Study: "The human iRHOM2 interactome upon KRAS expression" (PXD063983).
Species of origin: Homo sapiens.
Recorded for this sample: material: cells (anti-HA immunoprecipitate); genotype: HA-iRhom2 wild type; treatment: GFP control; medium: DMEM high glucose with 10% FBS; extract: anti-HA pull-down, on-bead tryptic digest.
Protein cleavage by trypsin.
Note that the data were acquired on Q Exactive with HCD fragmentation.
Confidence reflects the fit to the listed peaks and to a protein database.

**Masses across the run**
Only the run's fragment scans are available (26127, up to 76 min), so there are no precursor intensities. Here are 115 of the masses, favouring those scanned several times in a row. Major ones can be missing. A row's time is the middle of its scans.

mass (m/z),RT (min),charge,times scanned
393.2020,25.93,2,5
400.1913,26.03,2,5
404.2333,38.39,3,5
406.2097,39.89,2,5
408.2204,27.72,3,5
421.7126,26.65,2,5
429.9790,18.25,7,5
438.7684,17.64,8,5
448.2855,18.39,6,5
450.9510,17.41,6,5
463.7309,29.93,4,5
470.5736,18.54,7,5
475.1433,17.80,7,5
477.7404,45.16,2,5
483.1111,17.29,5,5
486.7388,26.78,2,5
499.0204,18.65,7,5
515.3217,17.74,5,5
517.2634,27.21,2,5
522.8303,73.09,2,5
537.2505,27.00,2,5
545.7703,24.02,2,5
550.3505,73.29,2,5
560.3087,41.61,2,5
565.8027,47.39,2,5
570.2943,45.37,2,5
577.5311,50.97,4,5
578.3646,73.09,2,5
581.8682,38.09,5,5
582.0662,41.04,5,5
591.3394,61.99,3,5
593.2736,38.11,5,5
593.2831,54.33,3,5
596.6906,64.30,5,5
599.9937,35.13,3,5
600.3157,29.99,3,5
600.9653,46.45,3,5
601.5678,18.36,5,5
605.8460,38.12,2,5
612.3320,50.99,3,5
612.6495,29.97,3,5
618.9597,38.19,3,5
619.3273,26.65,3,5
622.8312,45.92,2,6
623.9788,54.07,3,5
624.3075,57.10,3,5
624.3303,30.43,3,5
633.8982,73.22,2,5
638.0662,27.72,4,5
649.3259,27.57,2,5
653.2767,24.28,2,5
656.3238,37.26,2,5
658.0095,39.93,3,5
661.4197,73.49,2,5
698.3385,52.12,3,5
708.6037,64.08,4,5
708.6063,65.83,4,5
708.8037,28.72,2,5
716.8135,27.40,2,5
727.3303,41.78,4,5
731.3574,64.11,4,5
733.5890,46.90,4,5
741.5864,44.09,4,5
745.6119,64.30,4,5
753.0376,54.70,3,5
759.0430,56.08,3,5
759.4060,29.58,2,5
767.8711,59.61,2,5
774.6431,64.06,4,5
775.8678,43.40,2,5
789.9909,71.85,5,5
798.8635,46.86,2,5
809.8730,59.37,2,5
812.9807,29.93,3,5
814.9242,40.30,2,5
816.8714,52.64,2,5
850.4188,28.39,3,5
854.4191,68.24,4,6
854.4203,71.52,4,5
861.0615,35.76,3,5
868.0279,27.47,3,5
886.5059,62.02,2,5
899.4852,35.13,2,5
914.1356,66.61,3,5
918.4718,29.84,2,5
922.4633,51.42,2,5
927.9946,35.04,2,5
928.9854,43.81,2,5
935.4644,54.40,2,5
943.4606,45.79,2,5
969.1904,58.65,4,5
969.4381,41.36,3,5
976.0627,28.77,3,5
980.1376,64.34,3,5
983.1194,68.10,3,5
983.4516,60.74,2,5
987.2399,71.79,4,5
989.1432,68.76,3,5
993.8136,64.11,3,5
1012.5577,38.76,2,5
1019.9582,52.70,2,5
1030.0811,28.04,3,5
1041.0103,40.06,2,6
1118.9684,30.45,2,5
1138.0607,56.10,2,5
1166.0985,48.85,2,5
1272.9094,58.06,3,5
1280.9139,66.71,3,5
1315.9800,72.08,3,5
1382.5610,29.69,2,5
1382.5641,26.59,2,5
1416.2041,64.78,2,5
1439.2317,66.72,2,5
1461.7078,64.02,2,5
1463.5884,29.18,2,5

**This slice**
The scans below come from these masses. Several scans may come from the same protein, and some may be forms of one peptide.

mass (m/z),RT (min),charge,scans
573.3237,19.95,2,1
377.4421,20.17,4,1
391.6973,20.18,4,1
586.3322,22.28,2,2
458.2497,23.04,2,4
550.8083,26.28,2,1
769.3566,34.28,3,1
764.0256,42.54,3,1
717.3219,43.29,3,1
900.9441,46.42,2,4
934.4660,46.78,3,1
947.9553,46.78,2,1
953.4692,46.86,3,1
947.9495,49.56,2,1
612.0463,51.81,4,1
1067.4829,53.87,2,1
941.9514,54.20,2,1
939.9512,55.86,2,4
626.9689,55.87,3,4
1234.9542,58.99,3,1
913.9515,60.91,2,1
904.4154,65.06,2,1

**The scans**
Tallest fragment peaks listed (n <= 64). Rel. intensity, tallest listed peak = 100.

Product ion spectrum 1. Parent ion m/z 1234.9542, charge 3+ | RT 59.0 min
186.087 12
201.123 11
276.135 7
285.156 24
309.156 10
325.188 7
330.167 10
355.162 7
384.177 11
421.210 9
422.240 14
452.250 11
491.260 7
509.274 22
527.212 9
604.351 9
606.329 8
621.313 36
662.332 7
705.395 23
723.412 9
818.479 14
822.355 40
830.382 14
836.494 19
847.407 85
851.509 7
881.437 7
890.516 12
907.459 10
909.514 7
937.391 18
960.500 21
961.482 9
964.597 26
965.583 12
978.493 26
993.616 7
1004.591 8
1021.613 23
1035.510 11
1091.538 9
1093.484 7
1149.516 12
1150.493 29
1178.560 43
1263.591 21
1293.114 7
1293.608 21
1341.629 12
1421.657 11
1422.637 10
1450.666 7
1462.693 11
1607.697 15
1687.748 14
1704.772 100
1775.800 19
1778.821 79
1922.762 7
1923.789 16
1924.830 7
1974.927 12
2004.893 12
Candidate peptides: {"K[+57.0215]PPNLSITIPPPEKETQAPGEQDSMLPEGFQNR": "very weak", "[+57.0215]-KPPNLSITIPPPEKETQAPGEQDSMLPEGFQNR": "very weak"}
Too few site-determining ions to place the modification firmly.
From: Inactive rhomboid protein 2 (RHBDF2, Q6PJF5), if the peptide is right
Annotation, assuming the first: LS internal = 201.12, FQ internal = 276.14, PPN internal = 309.16, PNL internal = 325.19, APGE internal = 355.16, PPPE internal = 421.21, PPNL internal = 422.24, PPEK internal = 452.25, PPNLS internal = 509.27, PGEQD internal = 527.21, y(5) = 621.31, y(7)-NH3 = 830.38, y(7) = 847.41, b(8)-H2O = 890.52, y(8) = 960.50, a(9) = 993.62, b(9)-NH3 = 1004.59, b(9) = 1021.61, y(9) = 1091.54, y(10) = 1178.56, y(23)++ = 1293.11, y(11) = 1293.61, y(24)++ = 1341.63, y(12) = 1421.66, y(14) = 1607.70, y(15)-NH3 = 1687.75, y(15) = 1704.77, y(16) = 1775.80, y(18) = 2004.89

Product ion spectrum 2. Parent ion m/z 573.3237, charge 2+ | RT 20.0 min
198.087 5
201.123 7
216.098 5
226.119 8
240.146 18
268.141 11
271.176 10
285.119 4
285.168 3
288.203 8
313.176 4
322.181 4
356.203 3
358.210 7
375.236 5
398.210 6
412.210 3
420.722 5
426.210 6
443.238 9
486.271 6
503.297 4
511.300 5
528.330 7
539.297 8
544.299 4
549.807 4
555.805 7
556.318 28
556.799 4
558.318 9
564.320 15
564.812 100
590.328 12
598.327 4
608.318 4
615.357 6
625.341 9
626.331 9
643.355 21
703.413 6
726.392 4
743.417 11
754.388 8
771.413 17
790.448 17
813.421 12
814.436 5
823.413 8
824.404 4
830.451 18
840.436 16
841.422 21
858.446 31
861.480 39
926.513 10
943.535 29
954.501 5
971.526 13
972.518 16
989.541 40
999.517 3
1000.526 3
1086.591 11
Candidate peptides: {"RQASLSQSIR": "very strong"}
From: Inactive rhomboid protein 2 (RHBDF2, Q6PJF5)
Annotation: SQ-H2O internal = 198.09, SL internal = 201.12, SQ internal = 216.10, b(2)-NH3 = 268.14, y(2)-NH3 = 271.18, b(2) = 285.17, y(2) = 288.20, b(6)-H2O++ = 313.18, b(6)++ = 322.18, b(3) = 356.20, y(3)-NH3 = 358.21, y(3) = 375.24, b(8)-H2O++ = 420.72, b(4)-NH3 = 426.21, b(4) = 443.24, b(9)++ = 486.27, y(4) = 503.30, a(5) = 528.33, b(5)-NH3 = 539.30, b(5) = 556.32, p-H2O++ = 564.32, p-NH3++ = 564.81, y(5) = 590.33, a(6) = 615.36, b(6)-H2O = 625.34, b(6)-NH3 = 626.33, b(6) = 643.36, y(6) = 703.41, a(7) = 743.42, b(7)-NH3 = 754.39, b(7) = 771.41, y(7) = 790.45, a(8) = 830.45, b(8)-H2O = 840.44, b(8)-NH3 = 841.42, b(8) = 858.45, y(8) = 861.48, a(9) = 943.54, b(9)-NH3 = 954.50, b(9) = 971.53, y(9)-NH3 = 972.52, y(9) = 989.54

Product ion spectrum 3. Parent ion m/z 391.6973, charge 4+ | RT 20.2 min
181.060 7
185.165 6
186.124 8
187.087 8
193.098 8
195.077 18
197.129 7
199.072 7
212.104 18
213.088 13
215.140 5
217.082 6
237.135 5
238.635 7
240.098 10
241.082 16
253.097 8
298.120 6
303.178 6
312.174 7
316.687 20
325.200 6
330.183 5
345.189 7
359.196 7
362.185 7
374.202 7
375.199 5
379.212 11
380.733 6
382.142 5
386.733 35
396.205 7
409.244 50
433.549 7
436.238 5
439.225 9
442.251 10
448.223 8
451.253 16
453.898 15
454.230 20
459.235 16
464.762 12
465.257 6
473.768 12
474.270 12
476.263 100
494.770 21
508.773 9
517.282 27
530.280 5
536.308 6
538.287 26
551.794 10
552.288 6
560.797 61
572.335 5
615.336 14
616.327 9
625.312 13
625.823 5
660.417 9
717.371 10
Candidate peptides: {"WQESSEK[+57.0215]RPGFR": "moderate"}
From: Inactive rhomboid protein 2 (RHBDF2, Q6PJF5), if the peptide is right
Annotation: ES-H2O internal = 199.07, ES internal = 217.08, y(4)++ = 238.64, b(2)-NH3 = 298.12, y(5)++ = 316.69, y(8)+++ = 345.19, y(3)-NH3 = 362.19, y(9)+++ = 374.20, y(3) = 379.21, y(6)++ = 409.24, y(4)-NH3 = 459.24, y(7)-H2O++ = 464.76, y(7)-NH3++ = 465.26, y(7)++ = 473.77, y(7)++ 13C = 474.27, y(4) = 476.26, y(8)-NH3++ = 508.77, y(8)++ = 517.28, y(9)-H2O++ = 551.79, y(9)-NH3++ = 552.29, y(9)++ = 560.80, y(5)-NH3 = 615.34, y(10)++ = 625.31

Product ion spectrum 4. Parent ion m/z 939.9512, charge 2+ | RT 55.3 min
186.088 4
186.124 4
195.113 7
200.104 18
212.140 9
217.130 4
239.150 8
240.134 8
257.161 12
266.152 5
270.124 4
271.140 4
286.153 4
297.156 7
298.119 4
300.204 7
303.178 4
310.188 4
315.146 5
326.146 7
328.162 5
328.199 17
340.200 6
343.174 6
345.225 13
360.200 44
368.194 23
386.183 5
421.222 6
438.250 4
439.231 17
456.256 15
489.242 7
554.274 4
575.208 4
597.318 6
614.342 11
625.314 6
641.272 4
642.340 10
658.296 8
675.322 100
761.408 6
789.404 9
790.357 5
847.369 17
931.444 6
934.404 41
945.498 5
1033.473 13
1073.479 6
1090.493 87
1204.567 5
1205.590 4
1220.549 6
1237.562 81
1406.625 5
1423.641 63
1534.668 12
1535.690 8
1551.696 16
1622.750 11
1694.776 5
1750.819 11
Candidate peptides: {"KGAAQWFGVSGDWEGQR": "very strong"}
From: Inactive rhomboid protein 2 (RHBDF2, Q6PJF5)
Annotation: GQ internal = 186.09, b(2) = 186.12, AQ internal = 200.10, b(3)-H2O = 239.15, b(3)-NH3 = 240.13, b(3) = 257.16, AAQ internal = 271.14, y(2)-NH3 = 286.15, a(4) = 300.20, y(2) = 303.18, b(4)-H2O = 310.19, QW internal = 315.15, GAAQ internal = 328.16, b(4) = 328.20, y(3)-NH3 = 343.17, y(3) = 360.20, AQW internal = 386.18, b(5)-H2O = 438.25, b(5)-NH3 = 439.23, b(5) = 456.26, y(4) = 489.24, a(6) = 614.34, b(6)-NH3 = 625.31, b(6) = 642.34, y(5)-NH3 = 658.30, y(5) = 675.32, a(7) = 761.41, b(7) = 789.40, y(6) = 790.36, y(7) = 847.37, p-NH3++ = 931.44, y(8) = 934.40, b(9) = 945.50, y(9) = 1033.47, y(10)-NH3 = 1073.48, y(10) = 1090.49, b(12) = 1204.57, y(11)-NH3 = 1220.55, y(11) = 1237.56, y(12)-NH3 = 1406.63, y(12) = 1423.64, y(13)-NH3 = 1534.67, y(13) = 1551.70, y(14) = 1622.75

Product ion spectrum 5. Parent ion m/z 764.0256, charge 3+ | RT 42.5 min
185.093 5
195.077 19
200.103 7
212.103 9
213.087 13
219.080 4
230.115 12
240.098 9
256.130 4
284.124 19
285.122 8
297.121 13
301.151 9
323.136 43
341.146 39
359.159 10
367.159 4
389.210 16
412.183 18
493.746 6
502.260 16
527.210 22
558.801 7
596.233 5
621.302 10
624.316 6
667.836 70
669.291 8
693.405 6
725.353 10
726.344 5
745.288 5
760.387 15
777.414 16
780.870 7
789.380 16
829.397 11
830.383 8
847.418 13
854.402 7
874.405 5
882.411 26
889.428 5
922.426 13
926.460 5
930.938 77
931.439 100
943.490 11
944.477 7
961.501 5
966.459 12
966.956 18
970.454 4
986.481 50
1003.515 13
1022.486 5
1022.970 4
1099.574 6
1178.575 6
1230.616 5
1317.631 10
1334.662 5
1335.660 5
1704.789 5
Candidate peptides: {"ETQAPGEQDSMLPEGFQNRR": "very strong"}
From: Inactive rhomboid protein 2 (RHBDF2, Q6PJF5)
Annotation: QA internal = 200.10, TQ-H2O internal = 212.10, b(2)-H2O = 213.09, SM internal = 219.08, TQ internal = 230.12, PGE internal = 284.12, TQA internal = 301.15, b(3)-H2O = 341.15, b(3) = 359.16, y(6)++ = 389.21, b(4)-H2O = 412.18, y(8)-NH3++ = 493.75, y(8)++ = 502.26, PGEQD internal = 527.21, y(9)++ = 558.80, y(10)++ = 624.32, y(11)++ = 667.84, y(12)++ = 725.35, y(6)-NH3 = 760.39, y(6) = 777.41, y(13)-NH3++ = 780.87, y(13)++ = 789.38, y(15)++ = 882.41, y(7)-NH3 = 889.43, y(16)-NH3++ = 922.43, y(16)++ = 930.94, y(16)++ 13C = 931.44, y(17)++ = 966.46, y(17)++ 13C = 966.96, y(8)-NH3 = 986.48, y(8) = 1003.52, y(9)-NH3 = 1099.57, y(10)-NH3 = 1230.62, y(11)-NH3 = 1317.63, y(11) = 1334.66, y(11) 13C = 1335.66

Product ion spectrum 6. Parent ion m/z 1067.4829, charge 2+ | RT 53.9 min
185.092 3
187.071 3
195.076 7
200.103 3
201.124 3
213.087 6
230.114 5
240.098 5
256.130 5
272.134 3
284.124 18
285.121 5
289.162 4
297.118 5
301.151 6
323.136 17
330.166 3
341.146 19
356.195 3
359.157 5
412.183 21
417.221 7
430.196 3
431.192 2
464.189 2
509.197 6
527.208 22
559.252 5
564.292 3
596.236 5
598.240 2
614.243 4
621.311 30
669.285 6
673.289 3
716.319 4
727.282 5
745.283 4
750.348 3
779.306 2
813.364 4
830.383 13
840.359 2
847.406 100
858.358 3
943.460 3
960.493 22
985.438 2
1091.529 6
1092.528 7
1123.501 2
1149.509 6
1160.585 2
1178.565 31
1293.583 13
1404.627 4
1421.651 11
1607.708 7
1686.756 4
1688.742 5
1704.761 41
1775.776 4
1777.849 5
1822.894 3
Against scan 5, the neutral mass is about 156.10 Da lighter. Recurring here: that scan's b(3). Shifted by that mass: that scan's y(6) to 621.31 (y(5) here), y(8) to 847.41 (y(7) here), y(11) to 1178.57 (y(10) here).
Candidate peptides: {"ETQAPGEQDSMLPEGFQNR": "very strong"}
From: Inactive rhomboid protein 2 (RHBDF2, Q6PJF5)
Annotation: GE internal = 187.07, QA internal = 200.10, b(2)-H2O = 213.09, TQ internal = 230.11, y(2)-NH3 = 272.13, PGE internal = 284.12, y(2) = 289.16, TQA internal = 301.15, b(3)-H2O = 341.15, b(3) = 359.16, b(4)-H2O = 412.18, y(3) = 417.22, b(4) = 430.20, PEGF internal = 431.19, PGEQD internal = 527.21, PEGFQ internal = 559.25, y(4) = 564.29, PGEQDS internal = 614.24, y(5) = 621.31, y(6) = 750.35, y(7)-NH3 = 830.38, y(7) = 847.41, y(8)-NH3 = 943.46, y(8) = 960.49, y(9) = 1091.53, y(9) 13C = 1092.53, y(10) = 1178.57, y(11) = 1293.58, y(12)-NH3 = 1404.63, y(12) = 1421.65, y(14) = 1607.71, y(15)-H2O = 1686.76, y(15) = 1704.76

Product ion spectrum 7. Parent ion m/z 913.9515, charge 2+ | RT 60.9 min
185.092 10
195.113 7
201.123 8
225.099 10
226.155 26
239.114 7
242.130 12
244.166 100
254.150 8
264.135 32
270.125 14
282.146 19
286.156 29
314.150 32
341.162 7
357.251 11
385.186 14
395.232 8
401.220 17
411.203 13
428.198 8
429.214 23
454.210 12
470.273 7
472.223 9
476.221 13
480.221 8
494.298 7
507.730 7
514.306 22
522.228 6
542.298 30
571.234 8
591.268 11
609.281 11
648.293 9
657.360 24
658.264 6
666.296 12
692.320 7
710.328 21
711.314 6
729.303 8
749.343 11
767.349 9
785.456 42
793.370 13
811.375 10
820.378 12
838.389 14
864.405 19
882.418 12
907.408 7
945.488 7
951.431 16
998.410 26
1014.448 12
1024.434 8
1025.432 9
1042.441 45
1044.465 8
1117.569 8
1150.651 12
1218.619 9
Candidate peptides: {"[+42.0106]-TWAAHTTAC[+57.0215]PPSFLPK": "weak"}
From: Inactive rhomboid protein 2 (RHBDF2, Q6PJF5), if the peptide is right
Annotation: y(2)-H2O = 226.16, y(2) = 244.17, PPS-H2O internal = 264.14, PPS internal = 282.15, y(3) = 357.25, AHTT internal = 411.20, PPSF internal = 429.21, b(4)-H2O = 454.21, b(4) = 472.22, PPSFL internal = 542.30, b(5)-H2O = 591.27, b(5) = 609.28, b(6)-H2O = 692.32, b(6) = 710.33, y(7) = 785.46, b(7)-H2O = 793.37, b(7) = 811.38, b(8)-H2O = 864.41, b(8) = 882.42, y(8) = 945.49, a(9) = 1014.45, b(9)-H2O = 1024.43, b(9)-H2O 13C = 1025.43, b(9) = 1042.44, y(10) = 1117.57, y(11) = 1218.62

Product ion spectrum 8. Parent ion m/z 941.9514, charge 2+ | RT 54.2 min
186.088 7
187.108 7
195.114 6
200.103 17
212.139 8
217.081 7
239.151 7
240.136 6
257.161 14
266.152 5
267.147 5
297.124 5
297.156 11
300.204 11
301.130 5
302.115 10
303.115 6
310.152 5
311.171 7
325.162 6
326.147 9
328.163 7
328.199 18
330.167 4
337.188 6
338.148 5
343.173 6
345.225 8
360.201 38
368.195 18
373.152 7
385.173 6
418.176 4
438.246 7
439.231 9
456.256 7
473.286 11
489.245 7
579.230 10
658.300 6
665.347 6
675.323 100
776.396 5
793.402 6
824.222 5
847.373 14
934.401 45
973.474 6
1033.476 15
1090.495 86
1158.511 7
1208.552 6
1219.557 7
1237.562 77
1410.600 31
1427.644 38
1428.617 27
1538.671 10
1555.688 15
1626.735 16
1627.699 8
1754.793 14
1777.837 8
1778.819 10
Relative to scan 4, this peptide measures about 4.00 Da heavier. Recurring here: that scan's y(3), y(4), y(5), y(7), y(8), y(9), y(10) and y(11). Moved by the same mass: scan 4's b(7) to 793.40, y(12) to 1427.64, y(13) to 1555.69, y(14) to 1626.74.
Candidate peptides: {"KGAAQW[+3.9949]FGVSGDWEGQR": "strong"}
From: Inactive rhomboid protein 2 (RHBDF2, Q6PJF5)
Annotation: GQ internal = 186.09, VS internal = 187.11, AQ internal = 200.10, b(3)-H2O = 239.15, b(3)-NH3 = 240.14, b(3) = 257.16, a(4) = 300.20, DW internal = 302.12, b(4)-NH3 = 311.17, GAAQ internal = 328.16, b(4) = 328.20, y(3)-NH3 = 343.17, y(3) = 360.20, WEG internal = 373.15, b(5)-H2O = 438.25, b(5)-NH3 = 439.23, b(5) = 456.26, y(4) = 489.25, y(5)-NH3 = 658.30, y(5) = 675.32, b(7) = 793.40, y(7) = 847.37, y(8) = 934.40, y(9) = 1033.48, y(10) = 1090.50, y(11)-H2O = 1219.56, y(11) = 1237.56, y(12)-NH3 = 1410.60, y(12) = 1427.64, y(13)-NH3 = 1538.67, y(13) = 1555.69, y(14) = 1626.74, y(16) = 1754.79

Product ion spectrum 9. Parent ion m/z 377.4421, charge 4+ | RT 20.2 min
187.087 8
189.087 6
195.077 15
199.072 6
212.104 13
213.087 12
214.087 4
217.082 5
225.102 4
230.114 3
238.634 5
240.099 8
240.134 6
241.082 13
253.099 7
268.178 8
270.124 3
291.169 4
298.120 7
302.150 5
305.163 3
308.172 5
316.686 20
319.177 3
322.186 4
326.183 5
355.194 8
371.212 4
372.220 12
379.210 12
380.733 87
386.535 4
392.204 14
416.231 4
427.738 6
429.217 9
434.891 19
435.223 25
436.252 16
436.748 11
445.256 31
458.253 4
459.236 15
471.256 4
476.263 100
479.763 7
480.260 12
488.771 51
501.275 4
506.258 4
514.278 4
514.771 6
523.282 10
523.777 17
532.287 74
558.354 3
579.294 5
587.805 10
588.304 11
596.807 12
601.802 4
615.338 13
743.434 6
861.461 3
Candidate peptides: {"WQESSEKRPGFR": "very strong"}
From: Inactive rhomboid protein 2 (RHBDF2, Q6PJF5)
Annotation: ES-CO internal = 189.09, ES-H2O internal = 199.07, ES internal = 217.08, y(4)++ = 238.63, b(2)-NH3 = 298.12, PGF internal = 302.15, y(2)-NH3 = 305.16, y(5)-NH3++ = 308.17, y(5)++ = 316.69, y(2) = 322.19, y(8)+++ = 326.18, y(9)+++ = 355.19, y(6)-NH3++ = 372.22, y(3) = 379.21, y(6)++ = 380.73, y(7)-H2O++ = 436.25, y(7)++ = 445.26, y(4)-H2O = 458.25, y(4)-NH3 = 459.24, y(4) = 476.26, y(8)-H2O++ = 479.76, y(8)-NH3++ = 480.26, y(8)++ = 488.77, y(9)-H2O++ = 523.28, y(9)-NH3++ = 523.78, y(9)++ = 532.29, y(10)-H2O++ = 587.81, y(10)-H2O++ 13C = 588.30, y(10)++ = 596.81, y(5)-NH3 = 615.34, y(6)-NH3 = 743.43

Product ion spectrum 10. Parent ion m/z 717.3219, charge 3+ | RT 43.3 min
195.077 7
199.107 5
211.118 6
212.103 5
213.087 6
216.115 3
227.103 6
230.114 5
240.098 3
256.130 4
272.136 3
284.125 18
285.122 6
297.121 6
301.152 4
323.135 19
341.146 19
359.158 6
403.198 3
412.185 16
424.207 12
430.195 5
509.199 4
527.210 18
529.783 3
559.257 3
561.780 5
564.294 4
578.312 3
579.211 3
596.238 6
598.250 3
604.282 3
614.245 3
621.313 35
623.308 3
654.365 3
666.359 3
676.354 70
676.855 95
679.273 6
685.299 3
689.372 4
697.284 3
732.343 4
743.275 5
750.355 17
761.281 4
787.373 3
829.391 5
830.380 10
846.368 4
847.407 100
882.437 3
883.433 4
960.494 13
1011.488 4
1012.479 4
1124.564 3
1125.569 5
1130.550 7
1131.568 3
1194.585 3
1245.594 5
Relative to scan 6, this peptide measures about 15.99 Da heavier. Shared peaks include scan 6's b(3), b(4), y(4), y(5), y(6), y(7) and y(8).
Candidate peptides: {"ETQAPGEQDSM[+15.9949]LPEGFQNR": "strong"}
From: Inactive rhomboid protein 2 (RHBDF2, Q6PJF5)
Annotation: b(2)-H2O = 213.09, y(2)-NH3 = 272.14, PGE internal = 284.13, TQA internal = 301.15, b(3)-H2O = 341.15, b(3) = 359.16, b(4)-H2O = 412.19, y(7)++ = 424.21, b(4) = 430.20, PGEQD internal = 527.21, y(4) = 564.29, y(5)-NH3 = 604.28, PGEQDS internal = 614.25, y(5) = 621.31, y(6)-H2O = 732.34, y(6) = 750.36, y(7)-H2O = 829.39, y(7)-NH3 = 830.38, y(7) = 847.41, y(8) = 960.49, y(11)-CH4SO = 1245.59

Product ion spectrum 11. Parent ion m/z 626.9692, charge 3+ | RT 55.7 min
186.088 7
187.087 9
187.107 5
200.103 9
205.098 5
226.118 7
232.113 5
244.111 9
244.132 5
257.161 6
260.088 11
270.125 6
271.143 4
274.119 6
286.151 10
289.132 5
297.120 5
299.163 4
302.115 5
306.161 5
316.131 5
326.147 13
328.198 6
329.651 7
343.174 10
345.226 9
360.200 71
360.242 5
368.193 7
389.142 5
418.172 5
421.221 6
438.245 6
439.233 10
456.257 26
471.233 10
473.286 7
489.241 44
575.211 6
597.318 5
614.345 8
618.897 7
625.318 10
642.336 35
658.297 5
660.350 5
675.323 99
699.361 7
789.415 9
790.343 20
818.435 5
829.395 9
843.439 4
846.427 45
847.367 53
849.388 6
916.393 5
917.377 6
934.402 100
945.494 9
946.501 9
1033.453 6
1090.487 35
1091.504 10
The same neutral mass as scan 4, at another charge and at about the same time. The peaks in common include that scan's b(9), y(3), y(4), y(5), y(6), y(7), y(8) and y(10).
Candidate peptides: {"KGAAQWFGVSGDWEGQR": "very strong"}
From: Inactive rhomboid protein 2 (RHBDF2, Q6PJF5)
Annotation: GQ internal = 186.09, VS internal = 187.11, AQ internal = 200.10, FG internal = 205.10, b(3) = 257.16, SGD internal = 260.09, DW-CO internal = 274.12, y(2)-NH3 = 286.15, DW internal = 302.12, WE internal = 316.13, b(4) = 328.20, y(5)-NH3++ = 329.65, y(3)-NH3 = 343.17, y(3) = 360.20, b(5)-H2O = 438.25, b(5)-NH3 = 439.23, b(5) = 456.26, y(4)-H2O = 471.23, y(4) = 489.24, a(6) = 614.35, b(6) = 642.34, y(5)-NH3 = 658.30, y(5) = 675.32, y(6) = 790.34, a(8) = 818.44, b(8)-NH3 = 829.40, b(8) = 846.43, y(7) = 847.37, y(8)-H2O = 916.39, y(8)-NH3 = 917.38, y(8) = 934.40, b(9) = 945.49, b(9) 13C = 946.50, y(10) = 1090.49

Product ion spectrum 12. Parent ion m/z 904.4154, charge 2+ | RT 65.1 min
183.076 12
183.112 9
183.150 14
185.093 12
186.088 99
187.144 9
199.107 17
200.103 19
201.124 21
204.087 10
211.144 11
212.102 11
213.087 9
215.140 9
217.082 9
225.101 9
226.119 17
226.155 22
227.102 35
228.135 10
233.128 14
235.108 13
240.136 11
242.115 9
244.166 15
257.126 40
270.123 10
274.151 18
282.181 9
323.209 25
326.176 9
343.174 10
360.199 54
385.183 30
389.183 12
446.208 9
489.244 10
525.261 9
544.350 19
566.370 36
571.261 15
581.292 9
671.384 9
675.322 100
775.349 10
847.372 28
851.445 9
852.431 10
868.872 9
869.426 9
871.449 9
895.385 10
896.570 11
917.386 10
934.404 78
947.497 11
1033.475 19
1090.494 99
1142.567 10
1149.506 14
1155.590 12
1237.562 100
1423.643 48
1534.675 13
Against scan 11, the neutral mass is about 71.07 Da lighter. Recurring here: that scan's y(3), y(4), y(5), y(7), y(8) and y(10). Moved by the same mass: that scan's b(3) to 186.09 (b(2) here), b(4) to 257.13 (b(3) here), b(5) to 385.18 (b(4) here), b(6) to 571.26 (b(5) here), b(8) to 775.35 (b(7) here).
Candidate peptides: {"[+57.0215]-GAAQWFGVSGDWEGQR": "moderate"}
From: Inactive rhomboid protein 2 (RHBDF2, Q6PJF5), if the peptide is right
Annotation: b(2) = 186.09, AQ internal = 200.10, b(3) = 257.13, y(3)-NH3 = 343.17, y(3) = 360.20, b(4) = 385.18, y(4) = 489.24, b(5) = 571.26, y(5) = 675.32, b(7) = 775.35, y(7) = 847.37, y(8)-NH3 = 917.39, y(8) = 934.40, y(9) = 1033.48, y(10) = 1090.49, y(11) = 1237.56, y(12) = 1423.64, y(13)-NH3 = 1534.68

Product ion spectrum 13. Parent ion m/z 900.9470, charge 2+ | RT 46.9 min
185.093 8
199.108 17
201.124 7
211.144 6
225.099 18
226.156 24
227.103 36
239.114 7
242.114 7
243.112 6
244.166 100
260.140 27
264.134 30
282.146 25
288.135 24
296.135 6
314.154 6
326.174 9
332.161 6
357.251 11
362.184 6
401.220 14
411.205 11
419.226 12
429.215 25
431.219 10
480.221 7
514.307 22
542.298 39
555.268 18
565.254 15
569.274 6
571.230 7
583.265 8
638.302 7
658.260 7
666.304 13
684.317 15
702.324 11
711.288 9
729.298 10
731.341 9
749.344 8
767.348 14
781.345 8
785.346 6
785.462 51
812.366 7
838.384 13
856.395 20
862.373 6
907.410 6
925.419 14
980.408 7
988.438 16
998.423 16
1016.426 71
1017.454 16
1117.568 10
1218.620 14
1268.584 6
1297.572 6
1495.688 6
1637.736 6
Candidate peptides: {"TWAAH[+15.9949]TTAC[+57.0215]PPSFLPK": "moderate", "TW[+15.9949]AAHTTAC[+57.0215]PPSFLPK": "very weak"}
Too few site-determining ions to place the modification firmly.
From: Inactive rhomboid protein 2 (RHBDF2, Q6PJF5), if the peptide is right
Annotation, assuming the first: PS internal = 185.09, LP internal = 211.14, AH[+15.9949] internal = 225.10, y(2)-H2O = 226.16, y(2) = 244.17, a(2) = 260.14, PPS-H2O internal = 264.13, PPS internal = 282.15, b(2) = 288.14, AAH[+15.9949] internal = 296.14, PSF internal = 332.16, y(3) = 357.25, PPSF internal = 429.22, PPSFL internal = 542.30, a(5) = 555.27, b(5)-H2O = 565.25, b(5) = 583.27, b(6)-H2O = 666.30, b(6) = 684.32, b(7)-H2O = 767.35, y(7) = 785.46, b(8)-H2O = 838.38, b(8) = 856.40, a(9) = 988.44, b(9)-H2O = 998.42, b(9) = 1016.43, y(10) = 1117.57, y(11) = 1218.62, b(12) = 1297.57

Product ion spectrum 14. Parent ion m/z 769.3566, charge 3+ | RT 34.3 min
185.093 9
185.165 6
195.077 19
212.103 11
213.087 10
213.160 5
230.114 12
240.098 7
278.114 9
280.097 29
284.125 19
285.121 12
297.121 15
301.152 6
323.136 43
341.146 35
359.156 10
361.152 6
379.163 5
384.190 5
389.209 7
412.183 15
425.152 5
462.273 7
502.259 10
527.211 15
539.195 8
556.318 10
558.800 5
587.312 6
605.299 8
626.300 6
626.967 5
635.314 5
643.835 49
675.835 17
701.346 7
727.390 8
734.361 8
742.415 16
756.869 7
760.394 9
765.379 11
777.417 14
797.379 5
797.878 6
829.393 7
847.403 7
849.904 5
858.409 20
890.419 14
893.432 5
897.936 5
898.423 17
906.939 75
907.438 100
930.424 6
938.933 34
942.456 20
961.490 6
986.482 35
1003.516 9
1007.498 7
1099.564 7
Against scan 5, the neutral mass is about 15.99 Da heavier. Recurring here: that scan's b(3), y(6), y(6)++, y(8), y(8)++ and y(9)++. Shifted by that mass, divided by the ion's charge: scan 5's y(11)++ to 675.84, y(13)++ to 797.38, y(15)++ to 890.42, y(16)++ to 938.93.
Candidate peptides: {"ETQAPGEQDSM[+15.9949]LPEGFQNRR": "strong"}
From: Inactive rhomboid protein 2 (RHBDF2, Q6PJF5)
Annotation: b(2)-H2O = 213.09, PGE internal = 284.13, TQA internal = 301.15, b(3)-H2O = 341.15, b(3) = 359.16, y(6)++ = 389.21, b(4)-H2O = 412.18, y(8)++ = 502.26, PGEQD internal = 527.21, y(9)++ = 558.80, y(11)-CH4SO++ = 643.84, y(11)++ = 675.84, y(6)-NH3 = 760.39, y(13)-CH4SO++ = 765.38, y(6) = 777.42, y(13)++ = 797.38, y(13)++ 13C = 797.88, y(15)-CH4SO++ = 858.41, y(15)++ = 890.42, y(16)-CH4SO++ = 906.94, y(16)-CH4SO++ 13C = 907.44, y(16)-NH3++ = 930.42, y(16)++ = 938.93, y(8)-NH3 = 986.48, y(8) = 1003.52, y(9)-NH3 = 1099.56

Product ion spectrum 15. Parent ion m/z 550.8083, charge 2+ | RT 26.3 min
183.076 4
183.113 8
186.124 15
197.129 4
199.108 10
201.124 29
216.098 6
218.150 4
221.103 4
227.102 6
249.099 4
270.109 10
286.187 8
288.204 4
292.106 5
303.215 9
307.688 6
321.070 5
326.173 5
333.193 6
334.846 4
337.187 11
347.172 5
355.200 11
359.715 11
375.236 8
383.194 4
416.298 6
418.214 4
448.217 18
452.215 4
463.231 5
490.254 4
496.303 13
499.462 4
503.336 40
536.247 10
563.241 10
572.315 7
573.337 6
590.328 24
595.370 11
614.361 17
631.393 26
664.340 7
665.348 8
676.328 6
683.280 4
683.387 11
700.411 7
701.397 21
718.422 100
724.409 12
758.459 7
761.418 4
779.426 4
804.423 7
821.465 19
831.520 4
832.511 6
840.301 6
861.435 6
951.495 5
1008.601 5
Candidate peptides: {"[-17.0265]-QASLSQSIRK": "very strong"}
From: Inactive rhomboid protein 2 (RHBDF2, Q6PJF5)
Annotation: b(2) = 183.08, SL-H2O internal = 183.11, SL internal = 201.12, SQ internal = 216.10, b(3) = 270.11, y(2)-NH3 = 286.19, y(2) = 303.22, y(5)-NH3++ = 307.69, a(4) = 355.20, y(6)++ = 359.72, b(4) = 383.19, y(3) = 416.30, b(5)-H2O = 452.22, y(4) = 503.34, y(5)-NH3 = 614.36, y(5) = 631.39, y(6)-H2O = 700.41, y(6)-NH3 = 701.40, y(6) = 718.42
Probable second peptide in the scan: DTGKTPVEPEVAIHR, 3+, precursor 550.29. Ions: y(4) = 496.30, y(5) = 595.37, y(6) = 724.41, y(7) = 821.47

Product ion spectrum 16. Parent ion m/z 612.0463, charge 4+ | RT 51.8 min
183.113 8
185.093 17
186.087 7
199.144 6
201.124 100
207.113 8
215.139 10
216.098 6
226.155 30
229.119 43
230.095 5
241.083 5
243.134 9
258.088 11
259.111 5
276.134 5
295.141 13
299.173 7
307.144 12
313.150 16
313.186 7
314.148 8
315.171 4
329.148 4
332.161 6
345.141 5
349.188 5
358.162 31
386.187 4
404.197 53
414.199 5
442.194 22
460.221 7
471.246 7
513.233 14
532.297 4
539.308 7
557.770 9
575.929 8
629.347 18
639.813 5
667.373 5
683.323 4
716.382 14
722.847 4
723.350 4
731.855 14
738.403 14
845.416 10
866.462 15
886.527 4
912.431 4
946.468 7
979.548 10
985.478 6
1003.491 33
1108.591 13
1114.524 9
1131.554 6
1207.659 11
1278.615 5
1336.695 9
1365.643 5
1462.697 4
Candidate peptides: {"DLELPSQEAPSFQGTESPKPC[+57.0215]K": "very strong"}
From: Inactive rhomboid protein 2 (RHBDF2, Q6PJF5)
Annotation: PS internal = 185.09, QG internal = 186.09, a(2) = 201.12, LE-CO internal = 215.14, SQ internal = 216.10, PK internal = 226.16, b(2) = 229.12, LE internal = 243.13, FQ internal = 276.13, PSQ-H2O internal = 295.14, y(2) = 307.14, PSQ internal = 313.15, SPK internal = 313.19, PSF-H2O internal = 314.15, QEA internal = 329.15, PSF internal = 332.16, SQE internal = 345.14, b(3) = 358.16, y(3)-H2O = 386.19, y(3) = 404.20, PSQE internal = 442.19, PSFQ internal = 460.22, b(4) = 471.25, PSQEA internal = 513.23, y(4) = 532.30, y(10)-NH3++ = 557.77, y(5) = 629.35, y(11)++ = 639.81, y(12)++ = 683.32, y(6) = 716.38, y(13)-H2O++ = 722.85, y(13)-NH3++ = 723.35, y(13)++ = 731.86, y(7) = 845.42, b(8) = 912.43, y(8) = 946.47, y(9)-H2O = 985.48, y(9) = 1003.49, y(10)-NH3 = 1114.52, y(10) = 1131.55, y(11) = 1278.62, y(12) = 1365.64, y(13) = 1462.70
Probable second peptide in the scan: TVNALEVELQAQHNLR, 3+, precursor 612.33. Ions: y(4) = 539.31, y(6) = 738.40, y(7) = 866.46, y(8) = 979.55, y(9) = 1108.59, y(10) = 1207.66, y(11) = 1336.70

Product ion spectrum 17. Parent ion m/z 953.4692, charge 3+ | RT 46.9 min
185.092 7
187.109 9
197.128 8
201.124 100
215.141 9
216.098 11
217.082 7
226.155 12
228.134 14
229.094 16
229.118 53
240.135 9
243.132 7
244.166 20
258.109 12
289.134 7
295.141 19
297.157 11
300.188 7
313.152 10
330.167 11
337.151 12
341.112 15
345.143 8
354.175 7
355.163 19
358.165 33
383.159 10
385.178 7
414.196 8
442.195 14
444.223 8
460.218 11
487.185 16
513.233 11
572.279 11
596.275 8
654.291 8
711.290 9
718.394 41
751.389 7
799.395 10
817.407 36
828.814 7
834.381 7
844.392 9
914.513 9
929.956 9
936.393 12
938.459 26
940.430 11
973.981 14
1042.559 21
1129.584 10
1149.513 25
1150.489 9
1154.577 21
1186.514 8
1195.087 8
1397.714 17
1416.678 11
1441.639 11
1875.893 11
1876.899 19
Candidate peptides: {"DLELPSQEAPSFQGTESPKPC[+57.0215]K[+57.0215]MPK": "very weak", "DLELPSQEAPSFQGTESPKPC[+57.0215]KM[+57.0215]PK": "very weak"}
Too few site-determining ions to place the modification firmly.
From: Inactive rhomboid protein 2 (RHBDF2, Q6PJF5), if the peptide is right
Annotation, assuming the first: a(2) = 201.12, y(2)-H2O = 226.16, b(2) = 229.12, y(2) = 244.17, PSQ-H2O internal = 295.14, PSQ internal = 313.15, a(3) = 330.17, SQE internal = 345.14, b(3) = 358.17, PSQE internal = 442.20, PSFQ internal = 460.22, PSQEA internal = 513.23, PKPC[+57.0215]K[+57.0215]M internal = 799.40, y(6) = 817.41, y(16)-NH3++ = 929.96, y(16)++ = 938.46, y(17)++ = 973.98, y(8) = 1042.56, y(9) = 1129.58, y(12) = 1416.68, y(16) = 1875.89, y(16) 13C = 1876.90

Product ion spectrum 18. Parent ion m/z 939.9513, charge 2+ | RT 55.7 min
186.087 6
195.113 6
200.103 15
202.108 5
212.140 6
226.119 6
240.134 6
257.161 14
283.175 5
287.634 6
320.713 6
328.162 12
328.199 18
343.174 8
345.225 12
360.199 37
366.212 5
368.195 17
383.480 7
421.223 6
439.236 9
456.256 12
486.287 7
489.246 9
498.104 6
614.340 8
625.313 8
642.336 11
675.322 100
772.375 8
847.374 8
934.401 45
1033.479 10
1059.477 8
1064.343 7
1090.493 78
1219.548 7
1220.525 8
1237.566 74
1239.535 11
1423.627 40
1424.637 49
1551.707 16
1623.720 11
The same precursor as scan 4 and at about the same time. The peaks in common include that scan's y(5), y(7), y(8), y(9), y(10), y(11), y(12) and y(13).
Candidate peptides: {"KGAAQWFGVSGDWEGQR": "very strong"}
From: Inactive rhomboid protein 2 (RHBDF2, Q6PJF5)
Annotation: GQ internal = 186.09, AQ internal = 200.10, b(3)-NH3 = 240.13, b(3) = 257.16, GAAQ internal = 328.16, b(4) = 328.20, y(3)-NH3 = 343.17, y(3) = 360.20, b(5)-NH3 = 439.24, b(5) = 456.26, y(4) = 489.25, a(6) = 614.34, b(6)-NH3 = 625.31, b(6) = 642.34, y(5) = 675.32, b(7)-NH3 = 772.38, y(7) = 847.37, y(8) = 934.40, y(9) = 1033.48, y(10) = 1090.49, y(11)-H2O = 1219.55, y(11)-NH3 = 1220.53, y(11) = 1237.57, y(12) = 1423.63, y(12) 13C = 1424.64, y(13) = 1551.71

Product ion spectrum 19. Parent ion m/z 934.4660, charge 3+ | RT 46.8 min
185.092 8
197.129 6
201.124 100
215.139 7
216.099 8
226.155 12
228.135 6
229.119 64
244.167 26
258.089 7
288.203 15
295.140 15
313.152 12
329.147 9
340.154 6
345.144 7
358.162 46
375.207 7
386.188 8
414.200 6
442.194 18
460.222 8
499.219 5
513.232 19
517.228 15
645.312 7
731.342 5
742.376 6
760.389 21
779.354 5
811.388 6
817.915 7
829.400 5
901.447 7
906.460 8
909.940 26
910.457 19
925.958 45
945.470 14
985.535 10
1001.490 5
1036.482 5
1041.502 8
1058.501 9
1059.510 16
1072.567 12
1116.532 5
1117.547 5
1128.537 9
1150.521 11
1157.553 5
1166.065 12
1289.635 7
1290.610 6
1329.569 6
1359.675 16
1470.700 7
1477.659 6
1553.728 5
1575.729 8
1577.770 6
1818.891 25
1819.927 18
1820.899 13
Against scan 16, this peptide measures about 356.22 Da heavier. The peaks in common include that scan's b(2) and b(3). Moved by the same mass, divided by the ion's charge: scan 16's y(11)++ to 817.92 (y(14)++ here), y(13) to 1818.89 (y(16) here).
Candidate peptides: {"DLELPSQEAPSFQGTESPKPC[+57.0215]KMPK": "strong"}
From: Inactive rhomboid protein 2 (RHBDF2, Q6PJF5)
Annotation: PS internal = 185.09, a(2) = 201.12, SQ internal = 216.10, y(2)-H2O = 226.16, b(2) = 229.12, y(2) = 244.17, PSQ-H2O internal = 295.14, PSQ internal = 313.15, QEA internal = 329.15, b(3)-H2O = 340.15, SQE internal = 345.14, b(3) = 358.16, y(3) = 375.21, KPC[+57.0215] internal = 386.19, PSQE internal = 442.19, PSFQ internal = 460.22, PSQEA internal = 513.23, PC[+57.0215]KM internal = 517.23, PKPC[+57.0215]KM internal = 742.38, y(6) = 760.39, y(14)++ = 817.92, y(17)++ = 945.47, y(8) = 985.54, y(9) = 1072.57, y(20)++ = 1117.55, b(11)-NH3 = 1150.52, y(21)-NH3++ = 1157.55, y(21)++ = 1166.07, y(12) = 1359.68, y(13)-NH3 = 1470.70, y(16) = 1818.89

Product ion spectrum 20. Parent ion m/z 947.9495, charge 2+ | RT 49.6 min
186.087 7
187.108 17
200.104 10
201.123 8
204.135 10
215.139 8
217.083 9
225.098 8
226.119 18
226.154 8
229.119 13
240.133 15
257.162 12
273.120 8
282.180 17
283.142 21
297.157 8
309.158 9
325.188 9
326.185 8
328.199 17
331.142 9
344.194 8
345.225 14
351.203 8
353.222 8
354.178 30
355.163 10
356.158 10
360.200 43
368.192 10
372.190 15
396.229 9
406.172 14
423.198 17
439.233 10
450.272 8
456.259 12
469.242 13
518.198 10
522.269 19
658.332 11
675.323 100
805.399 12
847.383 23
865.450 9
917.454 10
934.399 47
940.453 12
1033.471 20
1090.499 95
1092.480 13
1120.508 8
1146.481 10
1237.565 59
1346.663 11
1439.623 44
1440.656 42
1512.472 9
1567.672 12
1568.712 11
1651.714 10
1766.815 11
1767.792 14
Against scan 18, this peptide measures about 16.00 Da heavier. Recurring here: that scan's b(5), y(3), y(5), y(7), y(8), y(9), y(10) and y(11). Shifted by that mass: that scan's b(6) to 658.33, y(12) to 1439.62, y(13) to 1567.67.
Candidate peptides: {"KGAAQW[+15.9949]FGVSGDWEGQR": "strong"}
From: Inactive rhomboid protein 2 (RHBDF2, Q6PJF5)
Annotation: GQ internal = 186.09, VS internal = 187.11, AQ internal = 200.10, b(3)-NH3 = 240.13, b(3) = 257.16, b(4) = 328.20, QW[+15.9949] internal = 331.14, y(3) = 360.20, b(8)-NH3++ = 423.20, b(5)-NH3 = 439.23, b(5) = 456.26, b(6) = 658.33, y(5) = 675.32, b(7) = 805.40, y(7) = 847.38, y(8) = 934.40, y(9) = 1033.47, y(10) = 1090.50, y(11) = 1237.57, y(12) = 1439.62, y(13) = 1567.67, y(16) = 1766.82

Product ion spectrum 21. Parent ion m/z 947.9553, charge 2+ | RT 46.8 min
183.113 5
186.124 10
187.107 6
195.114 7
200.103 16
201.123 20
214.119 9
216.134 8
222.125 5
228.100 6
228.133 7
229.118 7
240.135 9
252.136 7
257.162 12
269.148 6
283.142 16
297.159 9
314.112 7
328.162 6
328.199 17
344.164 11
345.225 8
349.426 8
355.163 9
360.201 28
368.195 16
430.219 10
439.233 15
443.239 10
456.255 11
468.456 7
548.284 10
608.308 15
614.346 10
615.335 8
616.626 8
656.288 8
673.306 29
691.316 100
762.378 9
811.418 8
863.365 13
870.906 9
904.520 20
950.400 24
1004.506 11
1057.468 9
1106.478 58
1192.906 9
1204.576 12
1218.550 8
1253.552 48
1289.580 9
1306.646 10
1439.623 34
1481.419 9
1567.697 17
Candidate peptides: {"KGAAQWFGVSGDW[+15.9949]EGQR": "weak"}
From: Inactive rhomboid protein 2 (RHBDF2, Q6PJF5), if the peptide is right
Annotation: b(2) = 186.12, VS internal = 187.11, AQ internal = 200.10, b(3)-NH3 = 240.14, b(3) = 257.16, GAAQ internal = 328.16, b(4) = 328.20, y(3) = 360.20, b(5)-NH3 = 439.23, b(5) = 456.26, y(5)-H2O = 673.31, y(5) = 691.32, y(7) = 863.37, y(8) = 950.40, y(10) = 1106.48, b(12) = 1204.58, y(11) = 1253.55, y(12) = 1439.62, y(13) = 1567.70

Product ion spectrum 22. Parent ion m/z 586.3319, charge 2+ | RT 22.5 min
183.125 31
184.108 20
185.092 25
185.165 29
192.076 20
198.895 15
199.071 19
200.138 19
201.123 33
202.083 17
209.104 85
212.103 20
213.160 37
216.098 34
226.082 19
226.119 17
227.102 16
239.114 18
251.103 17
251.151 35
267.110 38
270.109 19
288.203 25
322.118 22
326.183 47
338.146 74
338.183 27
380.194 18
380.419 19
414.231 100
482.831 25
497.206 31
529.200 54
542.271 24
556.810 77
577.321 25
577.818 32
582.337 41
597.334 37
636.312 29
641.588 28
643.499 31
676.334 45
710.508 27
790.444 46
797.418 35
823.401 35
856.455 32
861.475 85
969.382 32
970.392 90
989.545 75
Against scan 2, the neutral mass is about 26.02 Da heavier. Recurring here: scan 2's y(2), y(7), y(8) and y(9). Moved by the same mass: that scan's b(5) to 582.34, b(7) to 797.42.
Candidate peptides: {"[+26.0157]-RQASLSQSIR": "strong"}
From: Inactive rhomboid protein 2 (RHBDF2, Q6PJF5)
Annotation: b(1) = 183.13, y(2) = 288.20, b(6)-H2O++ = 326.18, p-H2O++ = 577.32, p-NH3++ = 577.82, b(5) = 582.34, y(7) = 790.44, b(7) = 797.42, y(8) = 861.48, y(9) = 989.55

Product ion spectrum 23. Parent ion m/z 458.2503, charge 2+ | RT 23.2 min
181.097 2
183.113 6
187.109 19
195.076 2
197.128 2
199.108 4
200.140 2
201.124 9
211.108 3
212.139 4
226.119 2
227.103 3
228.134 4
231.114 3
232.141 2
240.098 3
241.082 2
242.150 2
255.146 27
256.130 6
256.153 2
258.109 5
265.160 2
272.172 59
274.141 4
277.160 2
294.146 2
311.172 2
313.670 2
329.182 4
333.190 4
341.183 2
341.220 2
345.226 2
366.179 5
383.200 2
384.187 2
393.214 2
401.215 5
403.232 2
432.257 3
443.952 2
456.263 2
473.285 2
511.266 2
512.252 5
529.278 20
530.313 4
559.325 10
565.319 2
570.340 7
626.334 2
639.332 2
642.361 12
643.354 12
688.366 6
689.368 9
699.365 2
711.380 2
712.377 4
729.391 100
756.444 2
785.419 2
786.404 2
Candidate peptides: {"SVSLQEPR": "very strong"}
From: Inactive rhomboid protein 2 (RHBDF2, Q6PJF5)
Annotation: SL-H2O internal = 183.11, b(2) = 187.11, EP-CO internal = 199.11, SL internal = 201.12, EP internal = 227.10, QE-H2O internal = 240.10, LQ internal = 242.15, y(2)-NH3 = 255.15, b(3)-H2O = 256.13, QE internal = 258.11, y(2) = 272.17, b(3) = 274.14, SLQ-H2O internal = 311.17, SLQ internal = 329.18, y(3)-H2O = 383.20, y(3)-NH3 = 384.19, y(3) = 401.22, y(4)-H2O = 511.27, y(4)-NH3 = 512.25, y(4) = 529.28, y(5) = 642.36, y(6)-H2O = 711.38, y(6) = 729.39

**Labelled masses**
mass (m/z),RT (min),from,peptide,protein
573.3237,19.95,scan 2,RQASLSQSIR,RHBDF2
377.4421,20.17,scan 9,WQESSEKRPGFR,RHBDF2
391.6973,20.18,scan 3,WQESSEK[+57.0215]RPGFR (uncertain),"RHBDF2, if the peptide is right"
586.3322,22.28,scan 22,[+26.0157]-RQASLSQSIR,RHBDF2
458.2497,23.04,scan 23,SVSLQEPR,RHBDF2
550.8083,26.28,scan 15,[-17.0265]-QASLSQSIRK,RHBDF2
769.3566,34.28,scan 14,ETQAPGEQDSM[+15.9949]LPEGFQNRR,RHBDF2
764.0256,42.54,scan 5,ETQAPGEQDSMLPEGFQNRR,RHBDF2
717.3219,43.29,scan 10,ETQAPGEQDSM[+15.9949]LPEGFQNR,RHBDF2
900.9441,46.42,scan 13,TWAAH[+15.9949]TTAC[+57.0215]PPSFLPK (uncertain),"RHBDF2, if the peptide is right"
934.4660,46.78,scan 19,DLELPSQEAPSFQGTESPKPC[+57.0215]KMPK,RHBDF2
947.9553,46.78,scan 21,KGAAQWFGVSGDW[+15.9949]EGQR (only a guess),"RHBDF2, if the peptide is right"
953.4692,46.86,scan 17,DLELPSQEAPSFQGTESPKPC[+57.0215]K[+57.0215]MPK (only a guess),"RHBDF2, if the peptide is right"
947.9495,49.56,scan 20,KGAAQW[+15.9949]FGVSGDWEGQR,RHBDF2
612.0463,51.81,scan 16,DLELPSQEAPSFQGTESPKPC[+57.0215]K,RHBDF2
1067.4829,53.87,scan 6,ETQAPGEQDSMLPEGFQNR,RHBDF2
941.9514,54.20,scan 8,KGAAQW[+3.9949]FGVSGDWEGQR,RHBDF2
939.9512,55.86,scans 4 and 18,KGAAQWFGVSGDWEGQR,RHBDF2
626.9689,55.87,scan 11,KGAAQWFGVSGDWEGQR,RHBDF2
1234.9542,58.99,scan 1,K[+57.0215]PPNLSITIPPPEKETQAPGEQDSMLPEGFQNR (only a guess),"RHBDF2, if the peptide is right"
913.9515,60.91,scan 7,[+42.0106]-TWAAHTTAC[+57.0215]PPSFLPK (uncertain),"RHBDF2, if the peptide is right"
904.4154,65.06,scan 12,[+57.0215]-GAAQWFGVSGDWEGQR (uncertain),"RHBDF2, if the peptide is right"

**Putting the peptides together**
- Scans 2, 4, 5, 6, 8, 9, 10, 11, 14, 15, 16, 18, 19, 20, 22 and 23: 9 peptides of Inactive rhomboid protein 2 (RHBDF2, Q6PJF5). These scans cover residues 37-56, 88-95, 98-136 and 161-185 of its 856 residues. Scans 1, 3, 7, 12, 13, 17 and 21 may belong here too.